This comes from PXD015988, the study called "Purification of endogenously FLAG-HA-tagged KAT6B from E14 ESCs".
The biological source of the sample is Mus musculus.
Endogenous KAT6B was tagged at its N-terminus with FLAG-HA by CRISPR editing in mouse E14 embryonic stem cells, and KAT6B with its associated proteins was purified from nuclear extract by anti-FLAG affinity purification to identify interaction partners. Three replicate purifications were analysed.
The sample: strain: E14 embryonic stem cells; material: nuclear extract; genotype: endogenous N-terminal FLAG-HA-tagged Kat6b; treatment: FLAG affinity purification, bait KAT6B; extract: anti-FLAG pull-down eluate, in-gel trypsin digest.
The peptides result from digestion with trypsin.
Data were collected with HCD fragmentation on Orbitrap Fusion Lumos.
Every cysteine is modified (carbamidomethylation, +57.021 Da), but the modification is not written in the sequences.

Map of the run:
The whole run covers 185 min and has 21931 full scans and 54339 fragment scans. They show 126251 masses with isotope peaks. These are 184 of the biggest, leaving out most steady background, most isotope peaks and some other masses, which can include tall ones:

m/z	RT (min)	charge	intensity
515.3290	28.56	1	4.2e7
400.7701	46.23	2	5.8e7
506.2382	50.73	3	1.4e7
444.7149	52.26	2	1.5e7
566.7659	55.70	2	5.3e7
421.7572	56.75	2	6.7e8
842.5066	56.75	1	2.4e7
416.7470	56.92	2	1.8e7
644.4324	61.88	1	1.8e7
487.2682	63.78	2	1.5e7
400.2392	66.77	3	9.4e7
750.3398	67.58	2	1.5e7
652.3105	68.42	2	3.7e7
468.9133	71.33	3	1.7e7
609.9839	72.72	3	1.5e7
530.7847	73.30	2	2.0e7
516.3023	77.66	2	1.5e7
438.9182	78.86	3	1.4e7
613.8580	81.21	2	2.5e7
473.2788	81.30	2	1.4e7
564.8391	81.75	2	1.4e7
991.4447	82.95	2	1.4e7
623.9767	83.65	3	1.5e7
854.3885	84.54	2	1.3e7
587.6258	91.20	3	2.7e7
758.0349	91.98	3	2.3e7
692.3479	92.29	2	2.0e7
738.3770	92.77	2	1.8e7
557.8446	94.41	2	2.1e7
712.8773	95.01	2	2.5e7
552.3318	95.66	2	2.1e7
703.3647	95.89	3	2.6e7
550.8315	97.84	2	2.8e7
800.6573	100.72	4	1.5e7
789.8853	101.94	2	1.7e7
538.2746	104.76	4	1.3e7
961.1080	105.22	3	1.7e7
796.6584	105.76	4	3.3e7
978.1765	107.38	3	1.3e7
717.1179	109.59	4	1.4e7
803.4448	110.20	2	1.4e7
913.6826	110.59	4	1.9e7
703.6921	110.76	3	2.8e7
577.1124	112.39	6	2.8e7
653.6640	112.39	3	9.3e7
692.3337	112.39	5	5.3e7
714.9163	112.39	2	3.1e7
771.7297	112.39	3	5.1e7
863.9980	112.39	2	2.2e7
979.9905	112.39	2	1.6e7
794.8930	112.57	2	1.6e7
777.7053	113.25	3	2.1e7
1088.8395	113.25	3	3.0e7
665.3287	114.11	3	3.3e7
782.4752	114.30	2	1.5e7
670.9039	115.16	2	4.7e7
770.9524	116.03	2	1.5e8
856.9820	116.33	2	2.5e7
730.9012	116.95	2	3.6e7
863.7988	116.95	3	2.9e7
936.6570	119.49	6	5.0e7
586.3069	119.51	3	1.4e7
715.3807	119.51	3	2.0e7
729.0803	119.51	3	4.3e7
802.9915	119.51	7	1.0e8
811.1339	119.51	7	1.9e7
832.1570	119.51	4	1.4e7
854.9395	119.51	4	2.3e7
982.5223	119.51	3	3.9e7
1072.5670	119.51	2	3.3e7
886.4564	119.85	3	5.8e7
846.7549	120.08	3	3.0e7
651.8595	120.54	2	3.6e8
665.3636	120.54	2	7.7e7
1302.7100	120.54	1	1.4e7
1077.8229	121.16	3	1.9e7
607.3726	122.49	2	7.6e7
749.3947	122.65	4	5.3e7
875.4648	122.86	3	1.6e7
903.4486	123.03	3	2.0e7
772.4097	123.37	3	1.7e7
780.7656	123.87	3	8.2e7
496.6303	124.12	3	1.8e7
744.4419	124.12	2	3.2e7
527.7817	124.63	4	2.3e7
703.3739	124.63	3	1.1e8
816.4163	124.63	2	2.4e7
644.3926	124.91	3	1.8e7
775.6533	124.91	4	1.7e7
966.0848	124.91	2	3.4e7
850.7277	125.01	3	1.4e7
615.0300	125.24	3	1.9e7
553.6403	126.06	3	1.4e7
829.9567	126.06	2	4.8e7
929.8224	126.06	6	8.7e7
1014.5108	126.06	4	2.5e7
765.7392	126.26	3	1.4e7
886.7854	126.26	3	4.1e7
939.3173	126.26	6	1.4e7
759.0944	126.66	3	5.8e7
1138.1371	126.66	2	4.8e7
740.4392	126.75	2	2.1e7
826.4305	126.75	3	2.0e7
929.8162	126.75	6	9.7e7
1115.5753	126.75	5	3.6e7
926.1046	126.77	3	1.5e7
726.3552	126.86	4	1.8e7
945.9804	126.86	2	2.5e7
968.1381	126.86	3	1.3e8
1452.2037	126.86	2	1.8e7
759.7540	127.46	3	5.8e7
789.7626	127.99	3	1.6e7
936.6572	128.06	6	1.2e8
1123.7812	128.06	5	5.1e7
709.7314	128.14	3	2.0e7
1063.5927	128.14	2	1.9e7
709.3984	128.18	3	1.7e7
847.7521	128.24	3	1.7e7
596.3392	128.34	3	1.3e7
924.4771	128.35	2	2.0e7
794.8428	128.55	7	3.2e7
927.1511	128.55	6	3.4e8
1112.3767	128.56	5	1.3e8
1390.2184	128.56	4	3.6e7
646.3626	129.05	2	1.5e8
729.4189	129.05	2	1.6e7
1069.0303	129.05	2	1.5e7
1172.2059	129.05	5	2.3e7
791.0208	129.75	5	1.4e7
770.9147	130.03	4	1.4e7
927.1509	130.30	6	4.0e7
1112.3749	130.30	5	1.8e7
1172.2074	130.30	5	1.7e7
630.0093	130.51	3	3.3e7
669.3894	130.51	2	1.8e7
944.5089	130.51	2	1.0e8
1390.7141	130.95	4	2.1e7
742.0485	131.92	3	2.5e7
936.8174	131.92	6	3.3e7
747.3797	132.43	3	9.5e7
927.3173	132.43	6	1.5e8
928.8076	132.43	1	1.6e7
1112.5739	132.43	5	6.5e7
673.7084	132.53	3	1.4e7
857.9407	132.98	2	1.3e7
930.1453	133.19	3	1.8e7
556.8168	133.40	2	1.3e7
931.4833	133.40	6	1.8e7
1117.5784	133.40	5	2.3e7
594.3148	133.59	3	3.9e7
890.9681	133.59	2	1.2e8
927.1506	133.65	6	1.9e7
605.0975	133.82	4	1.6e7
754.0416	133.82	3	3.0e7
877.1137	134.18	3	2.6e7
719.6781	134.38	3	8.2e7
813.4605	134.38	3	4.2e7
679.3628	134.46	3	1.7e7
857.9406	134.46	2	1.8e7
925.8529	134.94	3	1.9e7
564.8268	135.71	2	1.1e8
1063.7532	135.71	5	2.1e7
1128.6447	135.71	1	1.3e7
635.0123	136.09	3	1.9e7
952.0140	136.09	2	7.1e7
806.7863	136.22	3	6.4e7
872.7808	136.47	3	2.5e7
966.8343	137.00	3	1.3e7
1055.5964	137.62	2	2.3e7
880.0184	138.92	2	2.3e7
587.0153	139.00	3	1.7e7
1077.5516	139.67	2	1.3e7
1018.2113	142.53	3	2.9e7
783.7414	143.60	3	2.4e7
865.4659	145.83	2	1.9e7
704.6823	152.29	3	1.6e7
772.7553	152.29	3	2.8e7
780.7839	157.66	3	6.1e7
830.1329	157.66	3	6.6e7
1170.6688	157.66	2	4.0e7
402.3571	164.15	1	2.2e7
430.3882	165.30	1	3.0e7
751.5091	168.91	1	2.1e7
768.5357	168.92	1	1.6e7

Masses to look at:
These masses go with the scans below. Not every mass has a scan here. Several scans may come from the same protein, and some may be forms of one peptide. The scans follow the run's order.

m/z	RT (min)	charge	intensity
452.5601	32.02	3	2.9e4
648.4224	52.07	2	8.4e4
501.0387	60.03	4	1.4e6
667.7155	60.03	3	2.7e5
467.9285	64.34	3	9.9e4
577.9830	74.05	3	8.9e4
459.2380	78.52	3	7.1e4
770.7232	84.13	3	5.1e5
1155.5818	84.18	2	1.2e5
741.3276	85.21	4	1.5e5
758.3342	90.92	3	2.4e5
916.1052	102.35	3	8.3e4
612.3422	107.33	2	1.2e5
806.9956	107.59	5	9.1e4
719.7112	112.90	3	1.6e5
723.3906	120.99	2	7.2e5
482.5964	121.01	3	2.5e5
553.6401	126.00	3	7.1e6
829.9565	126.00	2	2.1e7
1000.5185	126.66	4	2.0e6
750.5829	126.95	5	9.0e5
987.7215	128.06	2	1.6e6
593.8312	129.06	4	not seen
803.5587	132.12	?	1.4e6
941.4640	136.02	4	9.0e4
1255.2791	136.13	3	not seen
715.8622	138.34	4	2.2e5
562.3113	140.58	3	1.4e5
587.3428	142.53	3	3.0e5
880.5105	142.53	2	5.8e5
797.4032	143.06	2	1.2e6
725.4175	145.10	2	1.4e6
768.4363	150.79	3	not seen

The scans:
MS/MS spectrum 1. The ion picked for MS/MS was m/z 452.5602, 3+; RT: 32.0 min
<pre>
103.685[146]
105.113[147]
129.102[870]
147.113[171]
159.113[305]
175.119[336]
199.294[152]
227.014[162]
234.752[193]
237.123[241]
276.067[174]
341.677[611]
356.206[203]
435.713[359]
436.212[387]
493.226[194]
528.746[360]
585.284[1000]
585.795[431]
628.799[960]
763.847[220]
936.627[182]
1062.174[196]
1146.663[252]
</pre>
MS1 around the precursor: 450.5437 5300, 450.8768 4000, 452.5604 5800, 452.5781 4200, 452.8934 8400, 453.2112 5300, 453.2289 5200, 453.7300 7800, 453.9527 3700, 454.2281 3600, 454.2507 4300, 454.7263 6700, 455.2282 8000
Likeliest peptide: VSLADGREESHR (very strong)
Source protein: DNA-directed RNA polymerase I subunit RPA49 (Polr1e, Q8K202)
Peak labels: 159.113 [a2]; 175.119 [y1]; 341.677 [b7-17^2+]; 435.713 [y7^2+]; 436.212 [y7^2+ isotope]; 493.226 [y8^2+]; 528.746 [y9^2+]; 585.284 [y10^2+]; 628.799 [y11^2+]

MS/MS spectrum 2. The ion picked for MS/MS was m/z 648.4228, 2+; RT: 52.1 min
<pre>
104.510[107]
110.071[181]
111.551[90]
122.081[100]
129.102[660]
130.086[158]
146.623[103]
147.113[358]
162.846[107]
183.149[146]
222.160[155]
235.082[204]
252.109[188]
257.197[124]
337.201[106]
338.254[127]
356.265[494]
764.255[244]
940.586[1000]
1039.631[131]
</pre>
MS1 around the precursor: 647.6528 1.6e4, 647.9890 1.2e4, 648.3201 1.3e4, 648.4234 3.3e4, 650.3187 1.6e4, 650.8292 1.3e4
Likeliest peptide: KKVPVSVNLLAK (strong)
Source protein: Ribosomal L1 domain-containing protein 1 (Rsl1d1, Q8BVY0)
Peak labels: 129.102 [y1-18]; 130.086 [y1-17]; 147.113 [y1]; 257.197 [b2]; 338.254 [b3-18]; 356.265 [b3]; 940.586 [y9]

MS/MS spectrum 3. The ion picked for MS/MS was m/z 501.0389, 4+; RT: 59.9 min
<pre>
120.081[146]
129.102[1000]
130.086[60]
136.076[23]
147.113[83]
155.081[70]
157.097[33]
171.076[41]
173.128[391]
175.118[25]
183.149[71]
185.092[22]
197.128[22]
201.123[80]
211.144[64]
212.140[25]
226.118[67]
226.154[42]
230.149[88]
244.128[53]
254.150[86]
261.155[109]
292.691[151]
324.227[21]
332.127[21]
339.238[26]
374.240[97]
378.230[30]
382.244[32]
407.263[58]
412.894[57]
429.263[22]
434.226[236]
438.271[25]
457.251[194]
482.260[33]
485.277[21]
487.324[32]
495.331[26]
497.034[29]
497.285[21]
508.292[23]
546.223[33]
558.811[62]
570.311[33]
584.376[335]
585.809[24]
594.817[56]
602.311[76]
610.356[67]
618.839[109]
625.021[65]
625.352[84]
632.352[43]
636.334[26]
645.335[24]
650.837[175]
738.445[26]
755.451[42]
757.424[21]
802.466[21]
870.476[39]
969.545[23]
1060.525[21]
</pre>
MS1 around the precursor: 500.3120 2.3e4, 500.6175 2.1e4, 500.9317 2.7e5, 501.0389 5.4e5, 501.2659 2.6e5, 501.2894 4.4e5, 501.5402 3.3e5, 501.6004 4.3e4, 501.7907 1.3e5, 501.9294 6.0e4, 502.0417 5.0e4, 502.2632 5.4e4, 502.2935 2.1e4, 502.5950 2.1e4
Likeliest peptide: KPGVIDKFTSDTKPIINK (very strong)
Source protein: Nuclear pore complex protein Nup93 (Nup93, Q8BJ71)
Peak labels: 120.081 [Imm-F]; 129.102 [y1-18]; 130.086 [y1-17]; 147.113 [y1]; 226.154 [b2]; 244.128 [y2-17]; 254.150 [internal PGV]; 261.155 [y2]; 292.691 [y5^2+]; 324.227 [internal PII]; 339.238 [internal KPI]; 374.240 [y3]; 382.244 [b4]; 407.263 [y7^2+]; 438.271 [internal PIIN]; 482.260 [internal PGVID]; 485.277 [b9-17^2+]; 487.324 [y4]; 495.331 [b5]; 508.292 [y9^2+]; 558.811 [y10^2+]; 584.376 [y5]; 585.809 [b11-18^2+]; 594.817 [b11^2+]; 610.356 [b6]; 625.021 [y17^3+]; 625.352 [y17^3+ isotope]; 632.352 [y11^2+]; 636.334 [b12-18^2+]; 645.335 [b12^2+]; 738.445 [b7]; 969.545 [b9-17]

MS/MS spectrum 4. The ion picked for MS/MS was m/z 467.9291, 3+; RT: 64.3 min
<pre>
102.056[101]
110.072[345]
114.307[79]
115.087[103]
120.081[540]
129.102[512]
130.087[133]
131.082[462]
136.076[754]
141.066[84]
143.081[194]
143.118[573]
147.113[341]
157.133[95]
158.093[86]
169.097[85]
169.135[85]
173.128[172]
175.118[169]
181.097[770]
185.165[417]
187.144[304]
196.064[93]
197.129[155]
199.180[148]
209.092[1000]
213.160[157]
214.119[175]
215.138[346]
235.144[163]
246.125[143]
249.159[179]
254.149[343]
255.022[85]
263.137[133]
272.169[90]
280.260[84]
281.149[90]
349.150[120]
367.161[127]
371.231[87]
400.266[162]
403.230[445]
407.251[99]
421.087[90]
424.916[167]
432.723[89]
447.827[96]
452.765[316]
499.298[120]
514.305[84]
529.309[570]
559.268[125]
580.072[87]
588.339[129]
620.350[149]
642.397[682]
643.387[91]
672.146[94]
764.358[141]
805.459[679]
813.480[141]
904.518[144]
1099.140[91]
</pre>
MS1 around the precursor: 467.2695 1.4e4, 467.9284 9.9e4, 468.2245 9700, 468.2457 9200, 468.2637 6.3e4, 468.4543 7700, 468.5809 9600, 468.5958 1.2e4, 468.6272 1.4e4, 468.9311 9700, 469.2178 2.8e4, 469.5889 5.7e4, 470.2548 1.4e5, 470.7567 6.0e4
Likeliest peptide: EPGTLVYIEKPR (very strong)
Source protein: Sickle tail protein (Skt, A2AQ25)
Peak labels: 102.056 [a1]; 136.076 [Imm-Y]; 158.093 [y1-17]; 175.118 [y1]; 209.092 [b2-18]; 272.169 [y2]; 367.161 [b4-18]; 400.266 [y3]; 403.230 [y6^2+]; 424.916 [y11^3+]; 452.765 [y7^2+]; 529.309 [y4]; 588.339 [y10^2+]; 642.397 [y5]; 805.459 [y6]; 904.518 [y7]

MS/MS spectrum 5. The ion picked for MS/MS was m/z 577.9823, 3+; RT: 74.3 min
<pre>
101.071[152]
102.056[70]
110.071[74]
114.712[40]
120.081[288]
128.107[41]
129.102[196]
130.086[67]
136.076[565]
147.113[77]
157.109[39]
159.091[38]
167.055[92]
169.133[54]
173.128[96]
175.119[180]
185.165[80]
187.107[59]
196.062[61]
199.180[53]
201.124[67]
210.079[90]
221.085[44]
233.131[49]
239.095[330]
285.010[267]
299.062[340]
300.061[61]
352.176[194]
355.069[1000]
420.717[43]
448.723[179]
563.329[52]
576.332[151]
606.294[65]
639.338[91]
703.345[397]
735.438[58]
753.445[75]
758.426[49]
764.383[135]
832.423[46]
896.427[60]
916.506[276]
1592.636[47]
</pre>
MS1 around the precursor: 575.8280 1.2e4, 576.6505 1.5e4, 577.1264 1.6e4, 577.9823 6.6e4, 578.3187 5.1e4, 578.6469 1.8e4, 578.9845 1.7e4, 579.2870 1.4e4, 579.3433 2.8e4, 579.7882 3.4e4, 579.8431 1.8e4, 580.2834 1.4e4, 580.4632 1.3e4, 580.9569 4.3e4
Likeliest peptide: KPELVVSYLPPGM[+15.9949]ASK (strong)
Source protein: General transcription factor II-I (Gtf2i, Q9ESZ8)
Peak labels: 102.056 [Imm-E]; 129.102 [y1-18]; 130.086 [y1-17]; 136.076 [Imm-Y]; 147.113 [y1]; 352.176 [y7^2+]; 606.294 [y6]; 703.345 [y7]; 735.438 [b7-18]; 753.445 [b7]; 916.506 [b8]

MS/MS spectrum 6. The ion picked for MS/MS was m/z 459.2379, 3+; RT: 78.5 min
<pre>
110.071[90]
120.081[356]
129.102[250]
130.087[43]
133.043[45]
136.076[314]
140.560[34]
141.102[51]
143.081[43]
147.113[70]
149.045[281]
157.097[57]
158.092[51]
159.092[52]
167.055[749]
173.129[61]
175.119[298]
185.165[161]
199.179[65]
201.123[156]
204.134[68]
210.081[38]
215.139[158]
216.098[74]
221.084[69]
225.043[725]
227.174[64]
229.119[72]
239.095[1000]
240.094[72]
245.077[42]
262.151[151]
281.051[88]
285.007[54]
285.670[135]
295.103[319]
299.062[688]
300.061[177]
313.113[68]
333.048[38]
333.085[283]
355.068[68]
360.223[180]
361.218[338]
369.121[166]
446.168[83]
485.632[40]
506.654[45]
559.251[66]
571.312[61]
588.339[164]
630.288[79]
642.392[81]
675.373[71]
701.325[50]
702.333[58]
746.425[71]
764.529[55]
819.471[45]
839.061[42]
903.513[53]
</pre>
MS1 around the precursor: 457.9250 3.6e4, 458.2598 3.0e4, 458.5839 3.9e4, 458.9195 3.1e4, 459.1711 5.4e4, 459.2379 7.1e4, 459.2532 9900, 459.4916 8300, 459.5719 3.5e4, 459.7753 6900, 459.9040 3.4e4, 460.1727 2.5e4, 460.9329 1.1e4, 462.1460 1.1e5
Likeliest peptide: CGDLLAASQVVSR (very strong)
Source protein: Nuclear pore complex protein Nup93 (Nup93, Q8BJ71)
Peak labels: 133.043 [a1]; 158.092 [y1-17]; 175.119 [y1]; 262.151 [y2]; 285.670 [y5-18^2+]; 333.085 [b3]; 361.218 [y3]; 446.168 [b4]; 559.251 [b5]; 571.312 [y5-17]; 588.339 [y5]; 630.288 [b6]; 675.373 [y6]; 701.325 [b7]

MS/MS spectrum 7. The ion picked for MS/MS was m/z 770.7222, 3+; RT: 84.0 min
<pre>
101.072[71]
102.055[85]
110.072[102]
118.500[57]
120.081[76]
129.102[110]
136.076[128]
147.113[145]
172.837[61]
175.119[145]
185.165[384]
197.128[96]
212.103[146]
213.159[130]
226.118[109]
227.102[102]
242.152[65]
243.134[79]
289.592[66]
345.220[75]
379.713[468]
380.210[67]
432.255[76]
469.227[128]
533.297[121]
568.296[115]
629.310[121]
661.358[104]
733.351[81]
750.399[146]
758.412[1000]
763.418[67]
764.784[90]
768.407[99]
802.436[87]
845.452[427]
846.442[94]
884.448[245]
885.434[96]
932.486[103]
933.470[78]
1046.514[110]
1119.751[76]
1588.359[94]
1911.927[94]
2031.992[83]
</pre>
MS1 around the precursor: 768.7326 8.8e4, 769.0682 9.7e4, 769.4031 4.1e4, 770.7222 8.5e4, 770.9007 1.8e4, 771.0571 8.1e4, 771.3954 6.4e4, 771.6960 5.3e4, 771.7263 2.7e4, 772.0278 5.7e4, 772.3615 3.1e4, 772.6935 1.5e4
Likeliest peptide: VPEIEVTVEGPNNSSPQTSAVR (very strong)
Source protein: General transcription factor II-I (Gtf2i, Q9ESZ8)
Peak labels: 101.072 [Imm-Q]; 102.055 [Imm-E]; 175.119 [y1]; 197.128 [b2]; 212.103 [internal PN]; 226.118 [internal PQ]; 227.102 [internal PE]; 243.134 [internal EI]; 345.220 [y3]; 379.713 [y7^2+]; 432.255 [y4]; 469.227 [internal PEIE]; 533.297 [y5]; 568.296 [b5]; 629.310 [y12^2+]; 661.358 [y6]; 750.399 [b7-18]; 758.412 [y7]; 768.407 [b7]; 845.452 [y8]; 932.486 [y9]; 1046.514 [y10]

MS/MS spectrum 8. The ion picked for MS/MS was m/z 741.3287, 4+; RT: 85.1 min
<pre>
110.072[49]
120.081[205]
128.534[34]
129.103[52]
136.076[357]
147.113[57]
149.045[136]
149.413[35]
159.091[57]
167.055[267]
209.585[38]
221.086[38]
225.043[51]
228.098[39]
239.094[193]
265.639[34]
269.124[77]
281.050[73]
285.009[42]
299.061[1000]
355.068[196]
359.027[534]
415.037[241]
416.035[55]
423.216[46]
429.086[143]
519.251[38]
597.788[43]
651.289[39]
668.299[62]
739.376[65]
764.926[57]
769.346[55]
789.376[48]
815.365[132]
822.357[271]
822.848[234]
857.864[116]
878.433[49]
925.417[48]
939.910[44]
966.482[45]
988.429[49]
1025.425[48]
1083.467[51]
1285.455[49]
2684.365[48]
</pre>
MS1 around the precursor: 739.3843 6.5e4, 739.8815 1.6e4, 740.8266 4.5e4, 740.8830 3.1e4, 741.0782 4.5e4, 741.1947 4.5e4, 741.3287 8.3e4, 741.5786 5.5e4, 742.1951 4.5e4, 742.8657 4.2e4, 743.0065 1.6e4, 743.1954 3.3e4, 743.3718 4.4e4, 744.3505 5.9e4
Likeliest peptide: NVHTTDFPGNYAGYDDAWDQNRFEK via the M+2 peak (moderate); NVHTTDFPGNYAGYDDAWDQN[+0.9840]RFEK via the M+1 peak (very weak); NVHTTDFPGNYAGYDDAWDQ[+0.9840]NRFEK via the M+1 peak (very weak)
Source protein: DNA-directed RNA polymerases I and III subunit RPAC1 (Polr1c, P52432)
Peak labels under the best match: 110.072 [Imm-H]; 120.081 [Imm-F]; 129.103 [y1-18]; 136.076 [Imm-Y]; 147.113 [y1]; 159.091 [Imm-W]; 269.124 [internal PGN]; 423.216 [y3]; 668.299 [b6]; 769.346 [b14^2+]; 815.365 [b7]; 822.357 [y13^2+]; 857.864 [y14^2+]; 1083.467 [b10]

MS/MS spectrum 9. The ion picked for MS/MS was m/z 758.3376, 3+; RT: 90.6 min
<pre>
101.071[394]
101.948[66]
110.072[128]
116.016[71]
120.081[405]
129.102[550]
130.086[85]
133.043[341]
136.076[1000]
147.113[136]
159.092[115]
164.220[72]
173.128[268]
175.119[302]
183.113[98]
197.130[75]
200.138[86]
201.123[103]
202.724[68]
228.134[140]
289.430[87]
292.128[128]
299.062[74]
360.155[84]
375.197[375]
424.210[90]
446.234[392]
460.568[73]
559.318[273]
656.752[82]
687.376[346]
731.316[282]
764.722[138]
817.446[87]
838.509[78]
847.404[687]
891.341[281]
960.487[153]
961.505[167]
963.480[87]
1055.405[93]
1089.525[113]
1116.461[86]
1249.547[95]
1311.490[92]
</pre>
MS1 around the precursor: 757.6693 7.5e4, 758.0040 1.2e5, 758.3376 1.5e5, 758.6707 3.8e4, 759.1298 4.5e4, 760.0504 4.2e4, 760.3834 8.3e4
Likeliest peptide: no peptide assigned

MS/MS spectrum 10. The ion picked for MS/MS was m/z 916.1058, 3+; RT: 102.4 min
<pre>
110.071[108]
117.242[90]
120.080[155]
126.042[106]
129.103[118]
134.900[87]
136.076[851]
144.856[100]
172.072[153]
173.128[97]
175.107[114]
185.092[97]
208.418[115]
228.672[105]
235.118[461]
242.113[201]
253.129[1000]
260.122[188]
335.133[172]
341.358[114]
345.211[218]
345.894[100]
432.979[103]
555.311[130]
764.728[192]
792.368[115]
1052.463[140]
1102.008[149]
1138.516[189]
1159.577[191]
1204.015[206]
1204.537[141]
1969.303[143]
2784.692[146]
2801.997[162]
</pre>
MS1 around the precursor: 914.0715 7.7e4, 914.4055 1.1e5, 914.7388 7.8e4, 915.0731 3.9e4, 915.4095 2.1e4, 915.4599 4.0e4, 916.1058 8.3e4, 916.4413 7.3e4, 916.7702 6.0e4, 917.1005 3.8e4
Likeliest peptide: not identified

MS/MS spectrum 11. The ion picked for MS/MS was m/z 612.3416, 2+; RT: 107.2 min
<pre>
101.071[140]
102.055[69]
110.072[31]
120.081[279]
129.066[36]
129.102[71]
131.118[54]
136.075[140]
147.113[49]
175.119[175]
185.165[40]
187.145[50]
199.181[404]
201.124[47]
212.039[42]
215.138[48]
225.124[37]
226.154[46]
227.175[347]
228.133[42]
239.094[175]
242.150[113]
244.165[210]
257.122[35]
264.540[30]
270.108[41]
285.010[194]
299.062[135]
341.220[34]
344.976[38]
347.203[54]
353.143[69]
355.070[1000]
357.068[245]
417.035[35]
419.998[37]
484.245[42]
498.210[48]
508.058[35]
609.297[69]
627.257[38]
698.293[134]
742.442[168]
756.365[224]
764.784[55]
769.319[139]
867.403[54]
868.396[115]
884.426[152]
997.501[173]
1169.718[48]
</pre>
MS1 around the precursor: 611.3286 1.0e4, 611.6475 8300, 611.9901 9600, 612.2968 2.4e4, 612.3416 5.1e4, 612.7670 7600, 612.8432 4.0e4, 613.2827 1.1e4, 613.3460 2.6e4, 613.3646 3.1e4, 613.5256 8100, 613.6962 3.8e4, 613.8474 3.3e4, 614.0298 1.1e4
Likeliest peptide: ILIQFFDTAR (very strong)
Source protein: Solute carrier family 35 member B1 (Slc35b1, P97858)
Peak labels: 101.071 [Imm-Q]; 120.081 [Imm-F]; 175.119 [y1]; 199.181 [a2]; 227.175 [b2]; 347.203 [y3]; 609.297 [y5]; 756.365 [y6]; 867.403 [y7-17]; 884.426 [y7]; 997.501 [y8]

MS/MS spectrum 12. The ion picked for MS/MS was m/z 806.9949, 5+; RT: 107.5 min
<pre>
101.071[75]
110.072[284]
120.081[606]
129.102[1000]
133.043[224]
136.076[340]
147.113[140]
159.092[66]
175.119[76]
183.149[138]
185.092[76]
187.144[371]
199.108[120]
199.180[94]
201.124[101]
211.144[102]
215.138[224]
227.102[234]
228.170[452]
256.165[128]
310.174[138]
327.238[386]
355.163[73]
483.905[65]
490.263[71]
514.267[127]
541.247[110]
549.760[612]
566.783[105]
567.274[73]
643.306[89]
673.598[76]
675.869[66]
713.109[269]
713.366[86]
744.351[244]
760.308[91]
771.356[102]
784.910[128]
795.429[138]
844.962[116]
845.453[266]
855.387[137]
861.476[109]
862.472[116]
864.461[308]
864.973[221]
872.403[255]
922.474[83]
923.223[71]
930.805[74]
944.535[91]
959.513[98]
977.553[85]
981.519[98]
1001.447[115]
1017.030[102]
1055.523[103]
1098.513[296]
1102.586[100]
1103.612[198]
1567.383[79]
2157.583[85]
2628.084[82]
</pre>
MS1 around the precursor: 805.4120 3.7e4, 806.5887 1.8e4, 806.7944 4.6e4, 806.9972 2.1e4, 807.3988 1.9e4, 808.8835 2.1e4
Likeliest peptide: VKVPLPHSILSESSDVCLFTKDEFDSPEQTEGFYK via the M+2 peak (strong)
Source protein: Ribosomal L1 domain-containing protein 1 (Rsl1d1, Q8BVY0)
Peak labels: 101.071 [Imm-Q]; 110.072 [Imm-H]; 120.081 [Imm-F]; 129.102 [y1-18]; 133.043 [Imm-C(cam)]; 136.076 [Imm-Y]; 147.113 [y1]; 185.092 [internal SP]; 199.108 [internal PE-28]; 201.124 [internal SI]; 211.144 [b2-17]; 227.102 [internal PE]; 228.170 [b2]; 310.174 [y2]; 327.238 [b3]; 355.163 [internal PEQ]; 514.267 [y4]; 541.247 [y9-17^2+]; 549.760 [y9^2+]; 643.306 [y5]; 744.351 [y6]; 795.429 [b15^2+]; 844.962 [b16^2+]; 855.387 [y7-17]; 872.403 [y7]; 981.519 [b18^2+]; 1001.447 [y8]; 1098.513 [y9]

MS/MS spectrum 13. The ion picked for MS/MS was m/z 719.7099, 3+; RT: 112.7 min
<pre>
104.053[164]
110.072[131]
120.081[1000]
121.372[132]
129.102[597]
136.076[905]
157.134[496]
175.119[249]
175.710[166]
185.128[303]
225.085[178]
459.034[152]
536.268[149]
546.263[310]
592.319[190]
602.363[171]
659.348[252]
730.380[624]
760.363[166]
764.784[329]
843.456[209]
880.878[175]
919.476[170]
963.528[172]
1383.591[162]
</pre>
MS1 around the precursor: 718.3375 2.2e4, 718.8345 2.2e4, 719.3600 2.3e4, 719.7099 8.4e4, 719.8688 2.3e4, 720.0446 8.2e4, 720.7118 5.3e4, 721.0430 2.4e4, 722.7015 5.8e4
Likeliest peptide: ALLEQKIEEEMLALQNER (strong)
Source protein: Serine/threonine-protein kinase TAO1 (Taok1, Q5F2E8)
Peak labels: 104.053 [Imm-M]; 157.134 [a2]; 175.119 [y1]; 185.128 [b2]; 546.263 [y4]; 592.319 [b10^2+]; 659.348 [y5]; 730.380 [y6]; 843.456 [y7]

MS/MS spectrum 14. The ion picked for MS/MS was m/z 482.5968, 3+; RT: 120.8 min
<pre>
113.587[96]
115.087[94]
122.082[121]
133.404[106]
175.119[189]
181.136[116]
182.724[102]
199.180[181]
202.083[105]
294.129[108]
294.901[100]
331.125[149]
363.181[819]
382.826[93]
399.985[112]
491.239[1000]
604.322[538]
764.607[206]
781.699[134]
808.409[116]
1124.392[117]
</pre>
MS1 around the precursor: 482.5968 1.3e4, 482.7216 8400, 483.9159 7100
Likeliest peptide: SNEILTAIIQGMR (very strong)
Source protein: Importin subunit beta-1 (Kpnb1, P70168)
Peak labels: 175.119 [y1]; 202.083 [b2]; 331.125 [b3]; 363.181 [y3]; 491.239 [y4]; 604.322 [y5]

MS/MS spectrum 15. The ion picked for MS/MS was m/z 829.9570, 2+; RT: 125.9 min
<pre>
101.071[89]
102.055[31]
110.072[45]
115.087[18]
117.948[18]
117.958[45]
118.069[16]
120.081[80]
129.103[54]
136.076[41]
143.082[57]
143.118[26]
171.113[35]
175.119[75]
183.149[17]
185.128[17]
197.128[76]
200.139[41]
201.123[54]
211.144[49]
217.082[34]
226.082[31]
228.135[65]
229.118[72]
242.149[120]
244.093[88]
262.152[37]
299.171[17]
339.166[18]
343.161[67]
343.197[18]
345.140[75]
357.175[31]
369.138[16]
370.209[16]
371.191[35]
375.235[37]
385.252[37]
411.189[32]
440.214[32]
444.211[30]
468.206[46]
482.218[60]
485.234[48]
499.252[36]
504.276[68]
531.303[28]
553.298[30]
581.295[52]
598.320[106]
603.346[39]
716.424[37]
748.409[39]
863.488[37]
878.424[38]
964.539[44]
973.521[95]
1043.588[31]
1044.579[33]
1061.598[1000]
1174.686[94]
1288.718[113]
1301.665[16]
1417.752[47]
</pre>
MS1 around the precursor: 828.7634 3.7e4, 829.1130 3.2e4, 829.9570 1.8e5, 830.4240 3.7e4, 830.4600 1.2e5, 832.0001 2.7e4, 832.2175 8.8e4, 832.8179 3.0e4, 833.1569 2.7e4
Likeliest peptide: AAVENLPTFLVELSR (very strong)
Source protein: Importin subunit beta-1 (Kpnb1, P70168)
Peak labels: 102.055 [Imm-E]; 115.087 [a2]; 120.081 [Imm-F]; 143.082 [b2]; 143.118 [internal AV-28]; 171.113 [internal AV]; 175.119 [y1]; 183.149 [internal LP-28]; 200.139 [internal NL-28]; 201.123 [internal LS]; 211.144 [internal LP]; 226.082 [internal EN-18]; 228.135 [internal NL]; 229.118 [internal VE]; 242.149 [b3]; 244.093 [internal EN]; 262.152 [y2]; 339.166 [internal ENL-18]; 343.161 [internal VEN]; 343.197 [a4]; 357.175 [internal ENL]; 371.191 [b4]; 375.235 [y3]; 468.206 [b5-17]; 485.234 [b5]; 504.276 [y4]; 531.303 [y9^2+]; 581.295 [b6-17]; 598.320 [b6]; 603.346 [y5]; 716.424 [y6]; 863.488 [y7]; 964.539 [y8]; 1043.588 [y9-18]; 1044.579 [y9-17]; 1061.598 [y9]; 1174.686 [y10]; 1288.718 [y11]; 1417.752 [y12]

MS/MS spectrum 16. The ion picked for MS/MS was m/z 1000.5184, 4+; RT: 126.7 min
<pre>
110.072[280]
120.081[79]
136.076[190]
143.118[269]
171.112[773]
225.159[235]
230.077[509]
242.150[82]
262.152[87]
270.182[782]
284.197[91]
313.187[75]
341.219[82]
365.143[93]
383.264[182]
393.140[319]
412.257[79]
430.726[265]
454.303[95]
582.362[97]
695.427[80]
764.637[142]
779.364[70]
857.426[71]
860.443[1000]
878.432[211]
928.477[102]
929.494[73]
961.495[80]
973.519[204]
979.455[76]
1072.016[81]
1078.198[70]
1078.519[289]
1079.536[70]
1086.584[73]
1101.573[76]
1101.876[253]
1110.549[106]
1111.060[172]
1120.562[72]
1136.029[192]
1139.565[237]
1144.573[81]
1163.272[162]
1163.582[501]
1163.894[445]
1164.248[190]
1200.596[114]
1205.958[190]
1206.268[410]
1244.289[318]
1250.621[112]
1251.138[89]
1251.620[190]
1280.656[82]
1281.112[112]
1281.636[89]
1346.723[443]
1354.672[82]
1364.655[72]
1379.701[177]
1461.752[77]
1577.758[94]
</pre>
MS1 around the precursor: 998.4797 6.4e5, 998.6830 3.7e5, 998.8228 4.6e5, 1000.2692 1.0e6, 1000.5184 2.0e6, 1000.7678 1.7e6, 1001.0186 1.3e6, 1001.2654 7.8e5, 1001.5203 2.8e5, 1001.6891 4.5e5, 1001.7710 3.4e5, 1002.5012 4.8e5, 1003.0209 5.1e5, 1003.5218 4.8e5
Likeliest peptide: VAVLQALASTVNRDPTAAPYVFHDDPYLIPTSALESR via the M+1 peak (weak); VAVLQALASTVN[+0.9840]RDPTAAPYVFHDDPYLIPTSALESR (very weak)
Source protein: Small ribosomal subunit protein mS39 (Ptcd3, Q14C51), if the peptide is right
Peak labels under the best match: 110.072 [Imm-H]; 120.081 [Imm-F]; 136.076 [Imm-Y]; 143.118 [a2]; 171.112 [b2]; 242.150 [internal LQ]; 262.152 [y2]; 270.182 [b3]; 284.197 [internal AVL]; 313.187 [internal LQA]; 341.219 [internal VLQ]; 383.264 [b4]; 412.257 [internal AVLQ]; 430.726 [y8^2+]; 582.362 [b6]; 857.426 [y15^2+]; 860.443 [y8]; 973.519 [y9]; 1078.198 [y29^3+]; 1101.876 [y30^3+]; 1110.549 [y19^2+]; 1111.060 [y19^2+ isotope]; 1139.565 [y31^3+]; 1163.272 [y32^3+]; 1205.958 [y33^3+]; 1280.656 [y23^2+]; 1346.723 [y12]; 1461.752 [y13]

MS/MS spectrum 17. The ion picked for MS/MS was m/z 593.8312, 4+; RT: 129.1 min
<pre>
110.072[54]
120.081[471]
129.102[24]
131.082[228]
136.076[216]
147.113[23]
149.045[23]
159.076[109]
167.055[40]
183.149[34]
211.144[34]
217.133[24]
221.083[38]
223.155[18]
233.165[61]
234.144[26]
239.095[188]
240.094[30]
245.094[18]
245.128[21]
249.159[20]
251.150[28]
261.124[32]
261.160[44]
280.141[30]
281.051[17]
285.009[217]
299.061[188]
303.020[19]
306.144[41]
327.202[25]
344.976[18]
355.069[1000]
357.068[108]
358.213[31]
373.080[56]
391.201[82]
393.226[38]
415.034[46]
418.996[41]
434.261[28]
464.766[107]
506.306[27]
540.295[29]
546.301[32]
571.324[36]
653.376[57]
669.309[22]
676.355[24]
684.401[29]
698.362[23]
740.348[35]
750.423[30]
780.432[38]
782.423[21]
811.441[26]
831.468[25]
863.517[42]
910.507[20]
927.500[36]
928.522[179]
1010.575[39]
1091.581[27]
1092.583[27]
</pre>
Likeliest peptide: SAFLAAHIPLFLYPFLHTVSK (very strong)
Source protein: CCR4-NOT transcription complex subunit 9 (Cnot9, Q9JKY0)
Peak labels: 110.072 [Imm-H]; 120.081 [Imm-F]; 129.102 [y1-18]; 131.082 [a2]; 136.076 [Imm-Y]; 147.113 [y1]; 159.076 [b2]; 234.144 [y2]; 280.141 [internal AAH]; 306.144 [b3]; 358.213 [internal PLF]; 393.226 [internal LAAH]; 434.261 [y4]; 464.766 [y8^2+]; 546.301 [y9^2+]; 571.324 [y5]; 684.401 [y6]; 698.362 [b7]; 811.441 [b8]; 831.468 [y7]; 910.507 [y8-18]; 928.522 [y8]; 1091.581 [y9]; 1092.583 [y9 isotope]

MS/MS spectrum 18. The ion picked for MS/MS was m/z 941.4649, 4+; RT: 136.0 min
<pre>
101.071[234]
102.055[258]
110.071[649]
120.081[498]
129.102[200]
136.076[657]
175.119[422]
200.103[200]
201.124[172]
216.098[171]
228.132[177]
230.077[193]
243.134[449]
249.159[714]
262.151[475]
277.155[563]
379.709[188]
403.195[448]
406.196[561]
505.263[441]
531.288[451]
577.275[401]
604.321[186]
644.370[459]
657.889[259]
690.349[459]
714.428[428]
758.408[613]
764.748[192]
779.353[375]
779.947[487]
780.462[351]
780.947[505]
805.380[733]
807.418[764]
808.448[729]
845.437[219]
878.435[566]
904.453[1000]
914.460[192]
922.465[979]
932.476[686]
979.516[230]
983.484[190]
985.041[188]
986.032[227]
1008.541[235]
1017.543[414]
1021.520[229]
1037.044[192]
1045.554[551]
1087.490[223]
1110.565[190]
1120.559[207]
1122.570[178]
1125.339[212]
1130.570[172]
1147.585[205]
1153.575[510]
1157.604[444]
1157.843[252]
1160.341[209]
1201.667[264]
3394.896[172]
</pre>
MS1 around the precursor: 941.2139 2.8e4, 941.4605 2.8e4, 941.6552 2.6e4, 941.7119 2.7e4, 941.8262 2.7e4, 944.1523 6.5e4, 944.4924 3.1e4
Likeliest peptide: YLEVVLNTLQQASQAQVDKSDFDM[+15.9949]VDYLNELR via the M+2 peak (strong)
Source protein: Importin subunit beta-1 (Kpnb1, P70168)
Peak labels: 101.071 [Imm-Q]; 102.055 [Imm-E]; 120.081 [Imm-F]; 136.076 [Imm-Y]; 175.119 [y1]; 249.159 [a2]; 277.155 [b2]; 406.196 [b3]; 505.263 [b4]; 531.288 [y4]; 644.370 [y5]; 904.453 [y7-18]; 922.465 [y7]; 1021.520 [y8]

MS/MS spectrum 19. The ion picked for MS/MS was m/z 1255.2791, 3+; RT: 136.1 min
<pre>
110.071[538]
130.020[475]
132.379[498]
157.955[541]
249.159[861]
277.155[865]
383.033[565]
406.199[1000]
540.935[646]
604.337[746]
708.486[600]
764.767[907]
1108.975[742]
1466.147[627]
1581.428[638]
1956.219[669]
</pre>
Likeliest peptide: YLEVVLNTLQQASQAQVDKSDFDM[+15.9949]VDYLN[+0.9840]ELR via the M+2 peak (very weak); YLEVVLN[+0.9840]TLQQASQAQVDKSDFDM[+15.9949]VDYLNELR via the M+2 peak (very weak)
Source protein: Importin subunit beta-1 (Kpnb1, P70168), if the peptide is right
Peak labels under the best match: 249.159 [a2]; 277.155 [b2]; 406.199 [b3]; 604.337 [b5]

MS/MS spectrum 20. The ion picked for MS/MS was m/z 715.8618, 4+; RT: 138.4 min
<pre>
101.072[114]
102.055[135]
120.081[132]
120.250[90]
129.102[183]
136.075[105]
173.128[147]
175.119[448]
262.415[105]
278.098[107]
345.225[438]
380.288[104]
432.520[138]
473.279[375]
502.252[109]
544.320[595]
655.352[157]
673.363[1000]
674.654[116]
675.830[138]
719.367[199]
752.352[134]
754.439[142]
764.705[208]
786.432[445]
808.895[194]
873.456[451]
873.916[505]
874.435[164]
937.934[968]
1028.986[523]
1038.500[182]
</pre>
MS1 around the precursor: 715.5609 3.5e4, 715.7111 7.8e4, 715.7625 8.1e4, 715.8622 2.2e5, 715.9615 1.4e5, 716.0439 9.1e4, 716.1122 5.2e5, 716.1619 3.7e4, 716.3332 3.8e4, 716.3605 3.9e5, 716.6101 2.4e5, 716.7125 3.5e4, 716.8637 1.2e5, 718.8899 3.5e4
Likeliest peptide: KQDFDENDILRELEELSLEAQGIR (strong)
Source protein: Eukaryotic translation initiation factor 5B (Eif5b, Q05D44)
Peak labels: 101.072 [Imm-Q]; 102.055 [Imm-E]; 120.081 [b2-18^2+]; 175.119 [y1]; 345.225 [y3]; 473.279 [y4]; 544.320 [y5]; 655.352 [y6-18]; 673.363 [y6]; 752.352 [b12^2+]; 786.432 [y7]; 808.895 [b13^2+]; 937.934 [b15^2+]; 1028.986 [b17-18^2+]

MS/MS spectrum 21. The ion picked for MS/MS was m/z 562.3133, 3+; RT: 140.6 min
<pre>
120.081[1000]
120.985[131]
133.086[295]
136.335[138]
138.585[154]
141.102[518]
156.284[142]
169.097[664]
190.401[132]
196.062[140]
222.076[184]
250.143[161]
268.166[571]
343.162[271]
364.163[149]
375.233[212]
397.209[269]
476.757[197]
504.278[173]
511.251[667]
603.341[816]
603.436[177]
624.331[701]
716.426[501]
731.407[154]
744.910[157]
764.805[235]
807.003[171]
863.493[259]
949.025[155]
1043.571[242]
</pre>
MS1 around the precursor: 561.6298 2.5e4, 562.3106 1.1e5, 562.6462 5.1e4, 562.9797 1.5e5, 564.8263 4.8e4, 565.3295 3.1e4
Relative to scan 15, the neutral mass is about 26.02 Da heavier. Recurring here: that scan's y3, y4, y5, y6 and y7. Shifted by that mass: scan 15's b2 to 169.097, b3 to 268.166, b4 to 397.209, b5 to 511.251, b6 to 624.331.
Likeliest peptide: [+26.0157]-AAVENLPTFLVELSR (strong)
Source protein: Importin subunit beta-1 (Kpnb1, P70168)
Peak labels: 120.081 [Imm-F]; 141.102 [a2]; 169.097 [b2]; 268.166 [b3]; 343.162 [internal VEN]; 375.233 [y3]; 397.209 [b4]; 504.278 [y4]; 511.251 [b5]; 603.341 [y5]; 624.331 [b6]; 716.426 [y6]; 863.493 [y7]; 1043.571 [y9-18]

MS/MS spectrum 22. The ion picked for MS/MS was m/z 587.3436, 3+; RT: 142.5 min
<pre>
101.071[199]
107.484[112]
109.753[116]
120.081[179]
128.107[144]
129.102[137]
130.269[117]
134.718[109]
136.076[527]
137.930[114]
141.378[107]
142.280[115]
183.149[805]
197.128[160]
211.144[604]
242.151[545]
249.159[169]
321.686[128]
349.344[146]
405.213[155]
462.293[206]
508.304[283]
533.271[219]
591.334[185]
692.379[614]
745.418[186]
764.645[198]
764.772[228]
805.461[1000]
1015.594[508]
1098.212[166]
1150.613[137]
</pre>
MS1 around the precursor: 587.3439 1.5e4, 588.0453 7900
Likeliest peptide: GALQYLVPILTQ[+0.9840]TLTK (strong)
Source protein: Importin subunit beta-1 (Kpnb1, P70168)
Peak labels: 101.071 [a2]; 129.102 [y1-18]; 136.076 [Imm-Y]; 183.149 [internal PI-28]; 197.128 [internal VP]; 211.144 [internal PI]; 242.151 [b3]; 405.213 [internal LQY]; 462.293 [y4]; 508.304 [y9^2+]; 533.271 [b5]; 591.334 [y5]; 692.379 [y6]; 745.418 [b7]; 805.461 [y7]; 1015.594 [y9]

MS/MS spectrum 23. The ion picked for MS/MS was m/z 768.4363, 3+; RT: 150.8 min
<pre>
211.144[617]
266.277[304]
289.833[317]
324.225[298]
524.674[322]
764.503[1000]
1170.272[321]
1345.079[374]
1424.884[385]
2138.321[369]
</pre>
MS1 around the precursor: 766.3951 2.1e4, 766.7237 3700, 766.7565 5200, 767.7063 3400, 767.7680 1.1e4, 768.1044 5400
Likeliest peptide: no reliable match

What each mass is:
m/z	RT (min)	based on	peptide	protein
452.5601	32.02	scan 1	VSLADGREESHR	Polr1e
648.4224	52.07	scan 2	KKVPVSVNLLAK	Rsl1d1
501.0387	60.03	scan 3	KPGVIDKFTSDTKPIINK	Nup93
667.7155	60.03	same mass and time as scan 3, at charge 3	KPGVIDKFTSDTKPIINK	Nup93
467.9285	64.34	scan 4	EPGTLVYIEKPR	Skt
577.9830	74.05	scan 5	KPELVVSYLPPGM[+15.9949]ASK	Gtf2i
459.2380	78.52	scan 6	CGDLLAASQVVSR	Nup93
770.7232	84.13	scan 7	VPEIEVTVEGPNNSSPQTSAVR	Gtf2i
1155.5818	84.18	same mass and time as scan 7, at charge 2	VPEIEVTVEGPNNSSPQTSAVR	Gtf2i
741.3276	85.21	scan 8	NVHTTDFPGNYAGYDDAWDQNRFEK via the M+2 peak (uncertain)	Polr1c
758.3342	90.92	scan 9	no label	-
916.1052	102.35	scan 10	no label	-
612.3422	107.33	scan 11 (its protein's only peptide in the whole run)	ILIQFFDTAR	Slc35b1 (rests on one peptide)
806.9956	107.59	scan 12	VKVPLPHSILSESSDVCLFTKDEFDSPEQTEGFYK via the M+2 peak	Rsl1d1
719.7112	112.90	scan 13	ALLEQKIEEEMLALQNER	Taok1
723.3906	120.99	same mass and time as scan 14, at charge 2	SNEILTAIIQGMR	Kpnb1
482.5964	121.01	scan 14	SNEILTAIIQGMR	Kpnb1
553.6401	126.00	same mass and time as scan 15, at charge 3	AAVENLPTFLVELSR	Kpnb1
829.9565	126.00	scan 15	AAVENLPTFLVELSR	Kpnb1
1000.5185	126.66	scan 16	VAVLQALASTVNRDPTAAPYVFHDDPYLIPTSALESR via the M+1 peak (uncertain)	Ptcd3, if the peptide is right
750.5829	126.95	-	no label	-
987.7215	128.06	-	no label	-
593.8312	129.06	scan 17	SAFLAAHIPLFLYPFLHTVSK	Cnot9
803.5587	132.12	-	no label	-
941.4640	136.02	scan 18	YLEVVLNTLQQASQAQVDKSDFDM[+15.9949]VDYLNELR via the M+2 peak	Kpnb1
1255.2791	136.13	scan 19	YLEVVLNTLQQASQAQVDKSDFDM[+15.9949]VDYLN[+0.9840]ELR via the M+2 peak (only a guess)	Kpnb1, if the peptide is right
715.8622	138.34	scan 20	KQDFDENDILRELEELSLEAQGIR	Eif5b
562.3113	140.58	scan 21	[+26.0157]-AAVENLPTFLVELSR	Kpnb1
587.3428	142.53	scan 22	GALQYLVPILTQ[+0.9840]TLTK	Kpnb1
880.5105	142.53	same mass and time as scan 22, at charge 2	GALQYLVPILTQ[+0.9840]TLTK	Kpnb1
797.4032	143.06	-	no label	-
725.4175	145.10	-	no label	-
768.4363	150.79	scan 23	no label	-

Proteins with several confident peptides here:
- Scans 2 and 12: 2 peptides of Ribosomal L1 domain-containing protein 1 (Rsl1d1, Q8BVY0). These scans cover residues 80-114 and 176-187 of its 452 residues.
- Scans 3 and 6: 2 peptides of Nuclear pore complex protein Nup93 (Nup93, Q8BJ71). These scans cover residues 328-340 and 594-611 of its 819 residues.
- Scans 5 and 7: 2 peptides of General transcription factor II-I (Gtf2i, Q9ESZ8). These scans cover residues 645-660 and 681-702 of its 998 residues.
- Scans 14, 15, 18, 21 and 22: 4 peptides of Importin subunit beta-1 (Kpnb1, P70168). These scans cover residues 28-42, 170-182, 317-332 and 731-762 of its 876 residues. Scan 19 may belong here too.